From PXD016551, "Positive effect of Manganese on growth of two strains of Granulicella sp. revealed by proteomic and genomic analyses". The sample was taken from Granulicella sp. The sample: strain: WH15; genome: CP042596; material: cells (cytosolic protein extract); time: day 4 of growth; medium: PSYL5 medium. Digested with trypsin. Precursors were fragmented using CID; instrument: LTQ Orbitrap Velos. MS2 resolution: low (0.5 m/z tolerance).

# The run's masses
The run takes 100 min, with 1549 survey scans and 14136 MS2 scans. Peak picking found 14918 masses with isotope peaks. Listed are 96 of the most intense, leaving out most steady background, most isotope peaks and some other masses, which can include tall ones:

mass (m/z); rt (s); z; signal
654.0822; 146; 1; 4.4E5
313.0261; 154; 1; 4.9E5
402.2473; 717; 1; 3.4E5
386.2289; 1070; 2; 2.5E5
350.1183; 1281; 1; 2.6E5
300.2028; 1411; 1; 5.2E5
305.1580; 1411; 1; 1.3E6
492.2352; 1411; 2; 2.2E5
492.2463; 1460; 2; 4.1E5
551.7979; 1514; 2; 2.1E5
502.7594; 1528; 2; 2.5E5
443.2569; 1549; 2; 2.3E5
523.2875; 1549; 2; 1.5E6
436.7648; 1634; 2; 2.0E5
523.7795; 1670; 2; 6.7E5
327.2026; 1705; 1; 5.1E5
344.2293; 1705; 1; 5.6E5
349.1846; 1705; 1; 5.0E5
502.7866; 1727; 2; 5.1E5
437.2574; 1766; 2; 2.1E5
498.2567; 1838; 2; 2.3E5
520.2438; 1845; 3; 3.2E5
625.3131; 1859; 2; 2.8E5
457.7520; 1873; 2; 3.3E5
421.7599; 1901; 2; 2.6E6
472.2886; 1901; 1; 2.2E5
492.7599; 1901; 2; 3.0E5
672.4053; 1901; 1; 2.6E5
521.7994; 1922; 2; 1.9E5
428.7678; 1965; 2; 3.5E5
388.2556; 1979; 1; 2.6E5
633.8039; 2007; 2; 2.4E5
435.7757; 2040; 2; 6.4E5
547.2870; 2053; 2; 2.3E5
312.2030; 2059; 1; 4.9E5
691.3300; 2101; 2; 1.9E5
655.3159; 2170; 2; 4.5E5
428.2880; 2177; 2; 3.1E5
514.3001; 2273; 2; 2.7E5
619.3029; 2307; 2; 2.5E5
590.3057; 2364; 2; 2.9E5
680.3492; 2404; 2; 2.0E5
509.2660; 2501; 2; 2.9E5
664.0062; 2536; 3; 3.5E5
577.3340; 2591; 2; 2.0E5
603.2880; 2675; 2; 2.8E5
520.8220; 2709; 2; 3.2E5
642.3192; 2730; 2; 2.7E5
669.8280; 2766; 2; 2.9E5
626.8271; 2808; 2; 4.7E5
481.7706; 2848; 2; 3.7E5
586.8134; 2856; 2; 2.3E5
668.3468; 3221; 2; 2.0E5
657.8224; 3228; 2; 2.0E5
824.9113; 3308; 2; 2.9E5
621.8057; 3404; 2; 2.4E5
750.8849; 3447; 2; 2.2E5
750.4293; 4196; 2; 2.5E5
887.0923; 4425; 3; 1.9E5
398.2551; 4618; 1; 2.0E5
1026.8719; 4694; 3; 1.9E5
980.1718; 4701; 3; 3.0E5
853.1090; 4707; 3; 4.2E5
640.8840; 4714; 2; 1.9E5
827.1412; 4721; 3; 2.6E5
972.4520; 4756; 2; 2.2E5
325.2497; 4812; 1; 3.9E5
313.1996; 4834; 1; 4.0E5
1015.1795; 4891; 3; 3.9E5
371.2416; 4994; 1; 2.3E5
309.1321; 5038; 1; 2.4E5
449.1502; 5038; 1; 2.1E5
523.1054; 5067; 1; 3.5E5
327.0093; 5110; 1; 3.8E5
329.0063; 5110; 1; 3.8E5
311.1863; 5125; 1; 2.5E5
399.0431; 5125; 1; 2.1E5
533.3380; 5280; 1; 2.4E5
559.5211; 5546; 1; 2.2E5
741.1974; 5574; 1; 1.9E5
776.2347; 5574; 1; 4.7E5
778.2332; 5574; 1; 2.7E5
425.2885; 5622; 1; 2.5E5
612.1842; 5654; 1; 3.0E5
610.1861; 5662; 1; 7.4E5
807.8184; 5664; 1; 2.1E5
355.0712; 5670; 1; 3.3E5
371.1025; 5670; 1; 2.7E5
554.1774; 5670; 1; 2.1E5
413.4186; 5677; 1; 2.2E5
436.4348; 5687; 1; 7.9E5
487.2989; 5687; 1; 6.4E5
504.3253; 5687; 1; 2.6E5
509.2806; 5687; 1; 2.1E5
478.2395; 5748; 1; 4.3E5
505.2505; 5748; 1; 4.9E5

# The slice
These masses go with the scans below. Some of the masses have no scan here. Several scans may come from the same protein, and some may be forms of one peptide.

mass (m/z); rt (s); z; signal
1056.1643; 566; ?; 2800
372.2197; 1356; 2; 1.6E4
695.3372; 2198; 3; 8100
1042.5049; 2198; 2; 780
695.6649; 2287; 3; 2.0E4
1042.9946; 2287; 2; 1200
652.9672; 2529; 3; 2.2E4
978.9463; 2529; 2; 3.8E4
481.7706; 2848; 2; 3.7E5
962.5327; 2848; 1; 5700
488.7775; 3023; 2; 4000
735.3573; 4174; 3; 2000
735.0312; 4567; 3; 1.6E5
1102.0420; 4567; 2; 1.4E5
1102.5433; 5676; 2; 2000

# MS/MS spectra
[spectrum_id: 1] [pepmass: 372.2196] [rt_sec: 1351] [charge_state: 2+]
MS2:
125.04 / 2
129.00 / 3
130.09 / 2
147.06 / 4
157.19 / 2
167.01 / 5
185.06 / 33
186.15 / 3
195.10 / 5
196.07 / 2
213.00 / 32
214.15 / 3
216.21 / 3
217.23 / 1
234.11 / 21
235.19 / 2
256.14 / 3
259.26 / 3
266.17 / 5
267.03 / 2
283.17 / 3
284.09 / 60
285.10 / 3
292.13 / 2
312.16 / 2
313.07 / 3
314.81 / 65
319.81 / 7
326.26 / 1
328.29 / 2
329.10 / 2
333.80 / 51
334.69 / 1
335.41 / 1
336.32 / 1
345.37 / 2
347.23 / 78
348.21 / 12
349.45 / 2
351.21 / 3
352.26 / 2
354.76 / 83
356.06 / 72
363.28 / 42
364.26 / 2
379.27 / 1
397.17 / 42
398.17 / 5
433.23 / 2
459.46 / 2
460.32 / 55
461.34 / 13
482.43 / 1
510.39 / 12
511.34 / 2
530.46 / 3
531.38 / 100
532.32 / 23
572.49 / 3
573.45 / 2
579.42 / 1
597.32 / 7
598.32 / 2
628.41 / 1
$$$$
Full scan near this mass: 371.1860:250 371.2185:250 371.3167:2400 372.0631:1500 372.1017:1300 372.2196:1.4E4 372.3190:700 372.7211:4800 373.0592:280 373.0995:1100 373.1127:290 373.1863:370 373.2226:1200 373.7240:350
What it could be:
- DPAIISK, confident
Annotated peaks: 129.00 -> y1-H2O, 147.06 -> y1, 185.06 -> a2, 195.10 -> b2-H2O, 213.00 -> b2, 216.21 -> y2-H2O, 234.11 -> y2, 256.14 -> a3, 284.09 -> b3, 314.81 -> y6²⁺, 347.23 -> y3, 363.28 -> p-H2O²⁺, 397.17 -> b4, 398.17 -> b4 M+1, 460.32 -> y4, 461.34 -> y4 M+1, 510.39 -> b5, 511.34 -> b5 M+1, 531.38 -> y5, 532.32 -> y5 M+1, 597.32 -> b6, 598.32 -> b6 M+1

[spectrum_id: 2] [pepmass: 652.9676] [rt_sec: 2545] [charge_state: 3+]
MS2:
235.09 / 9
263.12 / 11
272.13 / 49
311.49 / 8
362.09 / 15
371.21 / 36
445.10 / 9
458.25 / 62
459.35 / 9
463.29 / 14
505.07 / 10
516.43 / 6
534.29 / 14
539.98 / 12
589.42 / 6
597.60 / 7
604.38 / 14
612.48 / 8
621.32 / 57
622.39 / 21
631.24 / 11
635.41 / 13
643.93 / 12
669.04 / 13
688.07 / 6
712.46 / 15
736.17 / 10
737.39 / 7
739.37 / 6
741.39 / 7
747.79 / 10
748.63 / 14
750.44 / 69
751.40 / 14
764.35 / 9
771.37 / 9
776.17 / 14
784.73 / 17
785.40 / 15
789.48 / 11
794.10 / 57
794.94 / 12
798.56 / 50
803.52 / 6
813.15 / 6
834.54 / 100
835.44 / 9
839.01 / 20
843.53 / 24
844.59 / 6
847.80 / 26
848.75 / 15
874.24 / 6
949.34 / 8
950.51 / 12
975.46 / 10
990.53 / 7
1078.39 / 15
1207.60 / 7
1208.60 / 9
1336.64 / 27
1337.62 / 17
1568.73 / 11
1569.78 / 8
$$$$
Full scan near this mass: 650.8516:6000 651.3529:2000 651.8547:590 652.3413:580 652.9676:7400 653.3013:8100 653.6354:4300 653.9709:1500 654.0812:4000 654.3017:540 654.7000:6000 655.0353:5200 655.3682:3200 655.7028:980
What it could be:
- VYVTADN[Deamidated]GQEEEYSVPR, fairly confident
Annotated peaks: 235.09 -> a2, 263.12 -> b2, 272.13 -> y2, 362.09 -> b3, 371.21 -> y3, 458.25 -> y4, 459.35 -> y4 M+1, 463.29 -> b4, 505.07 -> y8²⁺, 534.29 -> b5, 539.98 -> b10²⁺, 597.60 -> y10²⁺, 604.38 -> b11²⁺ or y5-NH3, 621.32 -> y5, 622.39 -> y5 M+1, 631.24 -> b6-H2O, 669.04 -> b12²⁺, 712.46 -> y12²⁺, 741.39 -> b13-H2O²⁺, 747.79 -> y13²⁺, 750.44 -> y6 or b13²⁺, 764.35 -> b7, 784.73 -> b14-H2O²⁺, 789.48 -> y14-H2O²⁺, 794.10 -> b14²⁺, 798.56 -> y14²⁺, 834.54 -> b15-H2O²⁺, 839.01 -> y15-H2O²⁺, 843.53 -> b15²⁺, 847.80 -> y15²⁺, 949.34 -> b9, 990.53 -> y8-H2O, 1078.39 -> b10, 1207.60 -> b11, 1336.64 -> b12, 1337.62 -> b12 M+1

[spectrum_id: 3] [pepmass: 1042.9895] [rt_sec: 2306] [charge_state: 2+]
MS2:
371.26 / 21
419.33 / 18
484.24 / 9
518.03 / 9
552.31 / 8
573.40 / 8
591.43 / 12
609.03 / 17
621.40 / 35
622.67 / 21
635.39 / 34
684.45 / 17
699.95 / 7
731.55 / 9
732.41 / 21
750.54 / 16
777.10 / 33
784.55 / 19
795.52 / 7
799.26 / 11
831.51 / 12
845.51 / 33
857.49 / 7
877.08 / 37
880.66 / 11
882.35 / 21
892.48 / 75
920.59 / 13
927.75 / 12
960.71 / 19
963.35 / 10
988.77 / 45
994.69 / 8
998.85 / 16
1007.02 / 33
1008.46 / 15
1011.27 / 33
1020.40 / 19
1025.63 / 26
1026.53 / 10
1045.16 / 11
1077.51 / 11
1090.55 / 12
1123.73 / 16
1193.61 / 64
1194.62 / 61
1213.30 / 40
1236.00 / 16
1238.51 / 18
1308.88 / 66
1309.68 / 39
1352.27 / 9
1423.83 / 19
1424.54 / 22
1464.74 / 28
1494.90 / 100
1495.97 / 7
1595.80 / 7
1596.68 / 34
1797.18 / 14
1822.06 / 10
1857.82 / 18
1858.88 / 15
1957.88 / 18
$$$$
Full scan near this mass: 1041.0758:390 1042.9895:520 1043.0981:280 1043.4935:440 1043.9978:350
Against scan 2, this peptide measures about 128.08 Da heavier. The peaks in common include that scan's y3 and y5. Moved by the same mass: that scan's b4 to 591.43 (b5 here), b7 to 892.48 (b8 here), b9 to 1077.51 (b10 here), b12 to 1464.74 (b13 here).
What it could be:
- KVYVTADN[Deamidated]GQEEEYSVPR, confident
Annotated peaks: 371.26 -> y3, 573.40 -> b5-H2O, 591.43 -> b5, 621.40 -> y5, 732.41 -> y6-H2O, 750.54 -> y6, 892.48 -> b8, 920.59 -> y16-H2O²⁺, 1008.46 -> y8, 1077.51 -> b10, 1193.61 -> y10, 1423.83 -> y12, 1464.74 -> b13, 1494.90 -> y13, 1495.97 -> y13 M+1, 1595.80 -> y14, 1857.82 -> y16, 1858.88 -> y16 M+1

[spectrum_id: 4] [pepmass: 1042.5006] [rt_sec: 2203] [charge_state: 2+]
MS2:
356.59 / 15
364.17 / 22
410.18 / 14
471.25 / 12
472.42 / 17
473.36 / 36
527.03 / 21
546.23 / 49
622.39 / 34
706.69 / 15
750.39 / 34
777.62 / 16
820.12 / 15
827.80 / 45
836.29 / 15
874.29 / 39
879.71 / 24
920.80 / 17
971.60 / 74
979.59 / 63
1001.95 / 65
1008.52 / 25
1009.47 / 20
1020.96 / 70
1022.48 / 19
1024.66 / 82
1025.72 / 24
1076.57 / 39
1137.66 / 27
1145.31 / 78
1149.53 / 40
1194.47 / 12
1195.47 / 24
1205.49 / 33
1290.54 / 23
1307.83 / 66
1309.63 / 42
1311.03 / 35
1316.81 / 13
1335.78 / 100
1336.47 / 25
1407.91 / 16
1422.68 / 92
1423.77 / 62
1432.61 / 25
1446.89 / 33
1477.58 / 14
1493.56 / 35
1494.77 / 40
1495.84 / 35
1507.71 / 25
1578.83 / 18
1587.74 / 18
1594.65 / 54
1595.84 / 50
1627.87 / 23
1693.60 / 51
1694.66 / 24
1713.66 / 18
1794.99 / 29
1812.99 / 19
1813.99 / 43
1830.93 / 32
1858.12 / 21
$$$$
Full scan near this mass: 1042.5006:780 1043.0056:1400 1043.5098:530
What it could be:
- KVYVTADNGQEEEYSVPR, confident
Annotated peaks: 472.42 -> b4-H2O, 473.36 -> b4-NH3, 750.39 -> y6, 777.62 -> b7, 879.71 -> y7, 1008.52 -> y8, 1009.47 -> y8 M+1, 1076.57 -> b10, 1205.49 -> b11, 1290.54 -> y11-NH3, 1307.83 -> y11, 1422.68 -> y12, 1423.77 -> y12 M+1, 1493.56 -> y13, 1594.65 -> y14, 1595.84 -> y14 M+1, 1693.60 -> y15, 1694.66 -> y15 M+1, 1713.66 -> b15, 1794.99 -> b16-H2O, 1812.99 -> b16

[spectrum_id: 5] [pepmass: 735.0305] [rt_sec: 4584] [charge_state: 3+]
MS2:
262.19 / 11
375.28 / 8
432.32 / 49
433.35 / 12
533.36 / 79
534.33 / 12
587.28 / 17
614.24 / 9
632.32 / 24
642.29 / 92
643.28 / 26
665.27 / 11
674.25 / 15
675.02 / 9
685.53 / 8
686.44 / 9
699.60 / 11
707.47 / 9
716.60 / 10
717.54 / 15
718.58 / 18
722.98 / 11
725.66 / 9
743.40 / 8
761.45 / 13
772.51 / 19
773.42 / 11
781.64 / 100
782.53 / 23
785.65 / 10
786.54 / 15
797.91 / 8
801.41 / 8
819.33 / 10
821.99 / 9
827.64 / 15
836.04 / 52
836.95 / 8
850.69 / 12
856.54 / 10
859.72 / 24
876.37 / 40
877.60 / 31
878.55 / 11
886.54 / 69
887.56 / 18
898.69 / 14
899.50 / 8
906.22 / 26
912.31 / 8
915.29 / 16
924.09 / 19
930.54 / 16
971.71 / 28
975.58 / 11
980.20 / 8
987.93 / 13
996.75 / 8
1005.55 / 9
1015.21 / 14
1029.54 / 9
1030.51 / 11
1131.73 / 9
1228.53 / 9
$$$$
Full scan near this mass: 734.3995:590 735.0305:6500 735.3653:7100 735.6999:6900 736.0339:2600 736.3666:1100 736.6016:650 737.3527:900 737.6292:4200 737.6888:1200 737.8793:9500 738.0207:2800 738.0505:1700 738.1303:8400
What it could be:
- DLQEGVTLNEEVDEVTGLSR, confident
Annotated peaks: 262.19 -> y2, 375.28 -> y3, 432.32 -> y4, 433.35 -> y4 M+1, 533.36 -> y5, 534.33 -> y5 M+1, 632.32 -> y6, 642.29 -> b6, 643.28 -> b6 M+1, 674.25 -> y12²⁺, 743.40 -> b7 or y7-H2O, 761.45 -> y7, 781.64 -> y14²⁺, 786.54 -> b14²⁺, 836.04 -> b15²⁺, 856.54 -> b8, 859.72 -> y16²⁺, 876.37 -> y8, 886.54 -> b16²⁺, 924.09 -> y17²⁺, 971.71 -> b18²⁺, 975.58 -> y9, 987.93 -> y18²⁺, 1015.21 -> b19²⁺, 1228.53 -> b11

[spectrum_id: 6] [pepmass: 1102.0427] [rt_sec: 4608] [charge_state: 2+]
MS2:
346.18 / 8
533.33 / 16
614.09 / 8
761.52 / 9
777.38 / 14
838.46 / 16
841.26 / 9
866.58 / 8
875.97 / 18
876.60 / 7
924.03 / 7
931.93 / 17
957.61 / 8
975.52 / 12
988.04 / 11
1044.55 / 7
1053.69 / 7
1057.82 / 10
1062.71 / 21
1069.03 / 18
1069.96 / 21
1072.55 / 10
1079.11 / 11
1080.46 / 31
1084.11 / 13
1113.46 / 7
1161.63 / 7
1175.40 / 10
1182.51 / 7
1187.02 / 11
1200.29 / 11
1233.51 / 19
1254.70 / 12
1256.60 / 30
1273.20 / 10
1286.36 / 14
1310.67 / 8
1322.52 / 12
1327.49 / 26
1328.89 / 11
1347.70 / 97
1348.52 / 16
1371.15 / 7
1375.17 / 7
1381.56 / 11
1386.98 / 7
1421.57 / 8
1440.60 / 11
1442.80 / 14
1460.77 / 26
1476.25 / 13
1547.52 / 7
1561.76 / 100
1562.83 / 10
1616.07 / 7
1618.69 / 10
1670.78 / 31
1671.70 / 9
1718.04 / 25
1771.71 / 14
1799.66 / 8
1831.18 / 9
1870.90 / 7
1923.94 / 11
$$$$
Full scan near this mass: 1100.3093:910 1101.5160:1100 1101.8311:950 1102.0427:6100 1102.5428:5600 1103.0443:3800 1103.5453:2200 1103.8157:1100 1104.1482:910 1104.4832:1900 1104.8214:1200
Same neutral mass as scan 5, in a different charge state and at about the same time. The peaks in common include scan 5's y5, y7, y8, y9, y17²⁺ and y18²⁺.
What it could be:
- DLQEGVTLNEEVDEVTGLSR, confident
Annotated peaks: 533.33 -> y5, 761.52 -> y7, 838.46 -> b8-H2O, 876.60 -> y8, 924.03 -> y17²⁺, 957.61 -> y9-H2O, 975.52 -> y9, 988.04 -> y18²⁺, 1044.55 -> y19²⁺, 1233.51 -> y11, 1310.67 -> b12-NH3, 1327.49 -> b12, 1347.70 -> y12, 1348.52 -> y12 M+1, 1442.80 -> b13 or y13-H2O, 1460.77 -> y13, 1561.76 -> y14, 1562.83 -> y14 M+1, 1670.78 -> b15, 1671.70 -> b15 M+1, 1718.04 -> y16, 1771.71 -> b16, 1923.94 -> b18-H2O

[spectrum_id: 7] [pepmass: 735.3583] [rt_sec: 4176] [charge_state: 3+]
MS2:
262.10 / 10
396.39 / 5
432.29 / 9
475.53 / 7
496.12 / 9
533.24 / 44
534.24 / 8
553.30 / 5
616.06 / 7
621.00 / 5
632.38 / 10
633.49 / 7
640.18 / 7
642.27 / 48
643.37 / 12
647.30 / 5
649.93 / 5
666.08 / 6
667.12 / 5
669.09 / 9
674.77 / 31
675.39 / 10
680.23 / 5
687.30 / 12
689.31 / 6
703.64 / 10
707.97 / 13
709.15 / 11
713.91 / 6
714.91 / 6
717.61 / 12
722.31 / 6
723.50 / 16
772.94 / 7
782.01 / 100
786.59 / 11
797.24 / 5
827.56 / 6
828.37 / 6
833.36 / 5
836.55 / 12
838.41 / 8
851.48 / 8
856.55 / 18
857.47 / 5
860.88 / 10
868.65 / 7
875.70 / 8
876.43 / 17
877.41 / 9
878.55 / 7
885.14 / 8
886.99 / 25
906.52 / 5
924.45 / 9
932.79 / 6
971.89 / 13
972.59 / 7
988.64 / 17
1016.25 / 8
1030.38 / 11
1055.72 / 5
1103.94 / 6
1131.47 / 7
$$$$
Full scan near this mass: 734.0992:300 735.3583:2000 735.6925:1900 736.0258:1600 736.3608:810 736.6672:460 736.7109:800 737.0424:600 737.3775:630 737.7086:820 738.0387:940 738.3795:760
Relative to scan 6, this peptide measures about 0.98 Da heavier. Recurring here: that scan's y5, y8 and y17²⁺.
What it could be:
- DLQEGVTLN[Deamidated]EEVDEVTGLSR, leaning
Annotated peaks: 262.10 -> y2, 432.29 -> y4, 533.24 -> y5, 534.24 -> y5 M+1, 632.38 -> y6, 642.27 -> b6, 643.37 -> b6 M+1, 674.77 -> y12²⁺, 782.01 -> y14²⁺, 836.55 -> b15²⁺, 838.41 -> b8-H2O, 856.55 -> b8, 857.47 -> b8 M+1, 876.43 -> y8, 877.41 -> y8 M+1, 886.99 -> b16²⁺, 924.45 -> y17²⁺, 971.89 -> b18²⁺, 988.64 -> y18²⁺

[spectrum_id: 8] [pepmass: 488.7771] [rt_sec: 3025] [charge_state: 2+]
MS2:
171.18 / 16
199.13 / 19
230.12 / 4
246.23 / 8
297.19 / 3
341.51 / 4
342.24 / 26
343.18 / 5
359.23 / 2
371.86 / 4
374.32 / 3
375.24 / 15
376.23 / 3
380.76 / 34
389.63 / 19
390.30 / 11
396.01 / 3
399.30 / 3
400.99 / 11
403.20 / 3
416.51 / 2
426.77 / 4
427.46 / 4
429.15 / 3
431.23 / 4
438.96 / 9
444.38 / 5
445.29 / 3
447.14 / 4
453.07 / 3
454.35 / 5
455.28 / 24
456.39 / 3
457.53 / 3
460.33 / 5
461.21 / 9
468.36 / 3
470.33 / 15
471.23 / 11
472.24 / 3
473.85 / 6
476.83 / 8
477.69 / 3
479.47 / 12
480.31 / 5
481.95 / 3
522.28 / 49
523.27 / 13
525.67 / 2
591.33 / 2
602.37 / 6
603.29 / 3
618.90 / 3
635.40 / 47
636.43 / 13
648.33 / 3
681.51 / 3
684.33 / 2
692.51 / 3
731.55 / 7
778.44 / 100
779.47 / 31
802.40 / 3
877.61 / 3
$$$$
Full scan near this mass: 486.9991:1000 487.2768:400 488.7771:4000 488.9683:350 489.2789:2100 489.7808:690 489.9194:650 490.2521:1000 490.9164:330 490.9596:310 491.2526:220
What it could be:
- VVE[Methyl]LFEAR, fairly confident
Annotated peaks: 171.18 -> a2, 199.13 -> b2, 246.23 -> y2, 342.24 -> b3, 375.24 -> y3, 376.23 -> y3 M+1, 380.76 -> y6-H2O²⁺, 389.63 -> y6²⁺, 455.28 -> b4, 456.39 -> b4 M+1, 522.28 -> y4, 523.27 -> y4 M+1, 602.37 -> b5, 603.29 -> b5 M+1, 635.40 -> y5, 636.43 -> y5 M+1, 731.55 -> b6, 778.44 -> y6, 779.47 -> y6 M+1, 802.40 -> b7

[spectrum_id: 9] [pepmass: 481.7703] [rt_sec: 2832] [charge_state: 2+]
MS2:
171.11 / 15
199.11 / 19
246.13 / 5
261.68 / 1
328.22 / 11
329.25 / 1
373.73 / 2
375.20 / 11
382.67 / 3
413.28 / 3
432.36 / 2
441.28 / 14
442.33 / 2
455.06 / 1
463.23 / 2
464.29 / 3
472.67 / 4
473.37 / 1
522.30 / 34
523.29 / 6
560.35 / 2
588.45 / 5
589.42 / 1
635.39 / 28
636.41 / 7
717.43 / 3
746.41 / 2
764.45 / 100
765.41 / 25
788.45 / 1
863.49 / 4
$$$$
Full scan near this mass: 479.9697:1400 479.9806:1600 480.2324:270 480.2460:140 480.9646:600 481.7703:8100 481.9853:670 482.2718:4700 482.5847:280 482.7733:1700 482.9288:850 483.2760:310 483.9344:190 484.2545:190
Relative to scan 8, the neutral mass is about 14.01 Da lighter. The peaks in common include scan 8's b2, y2, y3, y4 and y5. Moved by the same mass: that scan's b3 to 328.22, b4 to 441.28, b5 to 588.45, b6 to 717.43, b7 to 788.45.
What it could be:
- VVELFEAR, confident
Annotated peaks: 171.11 -> a2, 199.11 -> b2, 246.13 -> y2, 328.22 -> b3, 375.20 -> y3, 382.67 -> y6²⁺, 413.28 -> a4, 432.36 -> y7²⁺, 441.28 -> b4, 442.33 -> b4 M+1, 472.67 -> p-H2O²⁺, 522.30 -> y4, 523.29 -> y4 M+1, 588.45 -> b5, 589.42 -> b5 M+1, 635.39 -> y5, 636.41 -> y5 M+1, 717.43 -> b6, 746.41 -> y6-H2O, 764.45 -> y6, 765.41 -> y6 M+1, 788.45 -> b7, 863.49 -> y7

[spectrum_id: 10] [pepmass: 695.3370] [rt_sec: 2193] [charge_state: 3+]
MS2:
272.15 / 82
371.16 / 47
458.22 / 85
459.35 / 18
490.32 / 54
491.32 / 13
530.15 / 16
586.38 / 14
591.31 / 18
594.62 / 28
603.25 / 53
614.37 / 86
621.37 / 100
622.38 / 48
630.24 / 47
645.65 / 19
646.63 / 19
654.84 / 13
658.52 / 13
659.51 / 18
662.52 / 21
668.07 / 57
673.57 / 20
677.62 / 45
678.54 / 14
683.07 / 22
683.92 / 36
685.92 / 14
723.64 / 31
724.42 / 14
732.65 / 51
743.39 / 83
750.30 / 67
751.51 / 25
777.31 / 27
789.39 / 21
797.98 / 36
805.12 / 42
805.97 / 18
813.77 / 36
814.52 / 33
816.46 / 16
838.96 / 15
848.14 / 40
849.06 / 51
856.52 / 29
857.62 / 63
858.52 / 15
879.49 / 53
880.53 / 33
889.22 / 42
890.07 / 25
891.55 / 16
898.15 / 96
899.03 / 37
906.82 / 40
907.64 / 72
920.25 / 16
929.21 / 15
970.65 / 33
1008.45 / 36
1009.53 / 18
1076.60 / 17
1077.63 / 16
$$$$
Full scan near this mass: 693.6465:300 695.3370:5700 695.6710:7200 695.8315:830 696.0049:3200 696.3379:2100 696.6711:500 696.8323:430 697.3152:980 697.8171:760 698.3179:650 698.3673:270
The same neutral mass as scan 4, at another charge and at about the same time. The peaks in common include that scan's b7, b10, y6, y7 and y8.
What it could be:
- KVYVTADNGQEEEYSVPR, confident
Annotated peaks: 272.15 -> y2, 371.16 -> y3, 458.22 -> y4, 459.35 -> y4 M+1, 490.32 -> b4, 491.32 -> b4 M+1, 591.31 -> b5, 603.25 -> b11²⁺, 621.37 -> y5, 622.38 -> y5 M+1, 662.52 -> b6, 668.07 -> b12²⁺, 732.65 -> b13²⁺, 750.30 -> y6, 777.31 -> b7, 797.98 -> y14²⁺, 813.77 -> b14²⁺, 857.62 -> b15²⁺, 879.49 -> y7, 880.53 -> y7 M+1, 891.55 -> b8, 906.82 -> b16²⁺, 929.21 -> y16²⁺, 1008.45 -> y8, 1009.53 -> y8 M+1, 1076.60 -> b10

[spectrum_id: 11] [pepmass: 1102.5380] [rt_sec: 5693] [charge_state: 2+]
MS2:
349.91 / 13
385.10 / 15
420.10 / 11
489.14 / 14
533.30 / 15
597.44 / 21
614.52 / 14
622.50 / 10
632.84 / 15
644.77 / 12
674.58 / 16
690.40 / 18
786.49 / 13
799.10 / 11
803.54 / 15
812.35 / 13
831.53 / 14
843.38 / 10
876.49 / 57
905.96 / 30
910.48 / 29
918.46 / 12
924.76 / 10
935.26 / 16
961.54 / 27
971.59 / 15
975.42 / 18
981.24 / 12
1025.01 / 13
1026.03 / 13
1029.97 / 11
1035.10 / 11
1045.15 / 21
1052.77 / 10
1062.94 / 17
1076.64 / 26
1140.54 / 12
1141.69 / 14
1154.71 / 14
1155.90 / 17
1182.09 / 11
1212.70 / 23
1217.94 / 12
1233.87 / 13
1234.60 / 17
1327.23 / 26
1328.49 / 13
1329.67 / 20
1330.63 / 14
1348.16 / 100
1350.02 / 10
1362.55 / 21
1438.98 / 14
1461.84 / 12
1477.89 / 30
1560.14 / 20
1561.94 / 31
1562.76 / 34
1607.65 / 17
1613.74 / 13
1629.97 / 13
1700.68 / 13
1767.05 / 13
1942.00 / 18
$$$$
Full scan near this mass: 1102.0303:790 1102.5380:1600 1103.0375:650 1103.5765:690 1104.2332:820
Against scan 6, this peptide measures about 0.99 Da heavier. Recurring here: scan 6's y5, y8, y9 and y12.
What it could be:
- DLQEGVTLN[Deamidated]EEVDEVTGLSR, fairly confident
Annotated peaks: 533.30 -> y5, 831.53 -> y15²⁺, 876.49 -> y8, 971.59 -> b9, 975.42 -> y9, 1045.15 -> y19²⁺, 1328.49 -> b12, 1348.16 -> y12, 1461.84 -> y13, 1562.76 -> y14

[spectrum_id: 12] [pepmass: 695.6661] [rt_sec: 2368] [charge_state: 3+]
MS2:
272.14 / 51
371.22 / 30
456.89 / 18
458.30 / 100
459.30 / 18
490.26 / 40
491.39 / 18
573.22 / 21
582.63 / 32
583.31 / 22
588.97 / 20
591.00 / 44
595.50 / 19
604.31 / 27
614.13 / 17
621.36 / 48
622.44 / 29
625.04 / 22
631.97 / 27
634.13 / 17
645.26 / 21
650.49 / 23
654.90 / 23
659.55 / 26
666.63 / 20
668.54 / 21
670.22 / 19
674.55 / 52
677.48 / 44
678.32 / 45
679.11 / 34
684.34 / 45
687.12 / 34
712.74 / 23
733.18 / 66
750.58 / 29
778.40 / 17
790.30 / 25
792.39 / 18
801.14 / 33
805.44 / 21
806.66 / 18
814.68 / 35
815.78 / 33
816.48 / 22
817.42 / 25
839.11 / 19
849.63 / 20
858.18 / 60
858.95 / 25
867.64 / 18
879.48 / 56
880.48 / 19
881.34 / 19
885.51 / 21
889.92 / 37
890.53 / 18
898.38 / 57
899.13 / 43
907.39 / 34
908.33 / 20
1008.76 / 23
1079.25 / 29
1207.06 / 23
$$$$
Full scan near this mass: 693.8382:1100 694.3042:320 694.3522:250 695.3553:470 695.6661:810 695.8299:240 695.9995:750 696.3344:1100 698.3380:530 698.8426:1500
Relative to scan 10, this peptide measures about 0.99 Da heavier. Shared peaks include scan 10's b4, b12²⁺, y2, y3, y4, y5 and y7.
What it could be:
- KVYVTADN[Deamidated]GQEEEYSVPR, fairly confident
- KVYVTADNGQ[Deamidated]EEEYSVPR, doubtful
Positional isomers that this scan does not fully resolve.
Annotated peaks for the first candidate: 272.14 -> y2, 371.22 -> y3, 458.30 -> y4, 459.30 -> y4 M+1, 490.26 -> b4, 621.36 -> y5, 654.90 -> y11²⁺, 668.54 -> b12²⁺, 733.18 -> b13²⁺, 805.44 -> b14-H2O²⁺, 814.68 -> b14²⁺, 858.18 -> b15²⁺, 879.48 -> y7, 880.48 -> y7 M+1, 898.38 -> b16-H2O²⁺, 907.39 -> b16²⁺

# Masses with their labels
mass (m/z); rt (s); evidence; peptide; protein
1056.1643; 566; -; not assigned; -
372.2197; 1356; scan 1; DPAIISK; rpoC
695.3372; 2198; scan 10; KVYVTADNGQEEEYSVPR; rpoC
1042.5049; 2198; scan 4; KVYVTADNGQEEEYSVPR; rpoC
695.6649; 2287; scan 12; KVYVTADN[Deamidated]GQEEEYSVPR (site uncertain); rpoC
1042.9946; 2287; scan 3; KVYVTADN[Deamidated]GQEEEYSVPR; rpoC
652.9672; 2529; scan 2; VYVTADN[Deamidated]GQEEEYSVPR; rpoC
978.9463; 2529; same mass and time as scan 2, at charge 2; VYVTADN[Deamidated]GQEEEYSVPR; rpoC
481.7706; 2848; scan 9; VVELFEAR; rpoC
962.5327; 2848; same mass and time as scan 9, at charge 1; VVELFEAR; rpoC
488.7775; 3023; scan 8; VVE[Methyl]LFEAR; rpoC
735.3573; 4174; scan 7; DLQEGVTLN[Deamidated]EEVDEVTGLSR (uncertain); rpoC, if the peptide is right
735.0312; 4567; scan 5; DLQEGVTLNEEVDEVTGLSR; rpoC
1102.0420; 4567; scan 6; DLQEGVTLNEEVDEVTGLSR; rpoC
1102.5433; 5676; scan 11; DLQEGVTLN[Deamidated]EEVDEVTGLSR; rpoC

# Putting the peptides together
- Scans 1, 2, 3, 4, 5, 6, 8, 9, 10, 11 and 12: 5 peptides of DNA-directed RNA polymerase subunit beta' (rpoC, A0A4Q0T5L3, Granulicella sibirica). These scans cover residues 1039-1058, 1126-1133, 1137-1143 and 1159-1176 of its 1396 residues. Scan 7 may belong here too.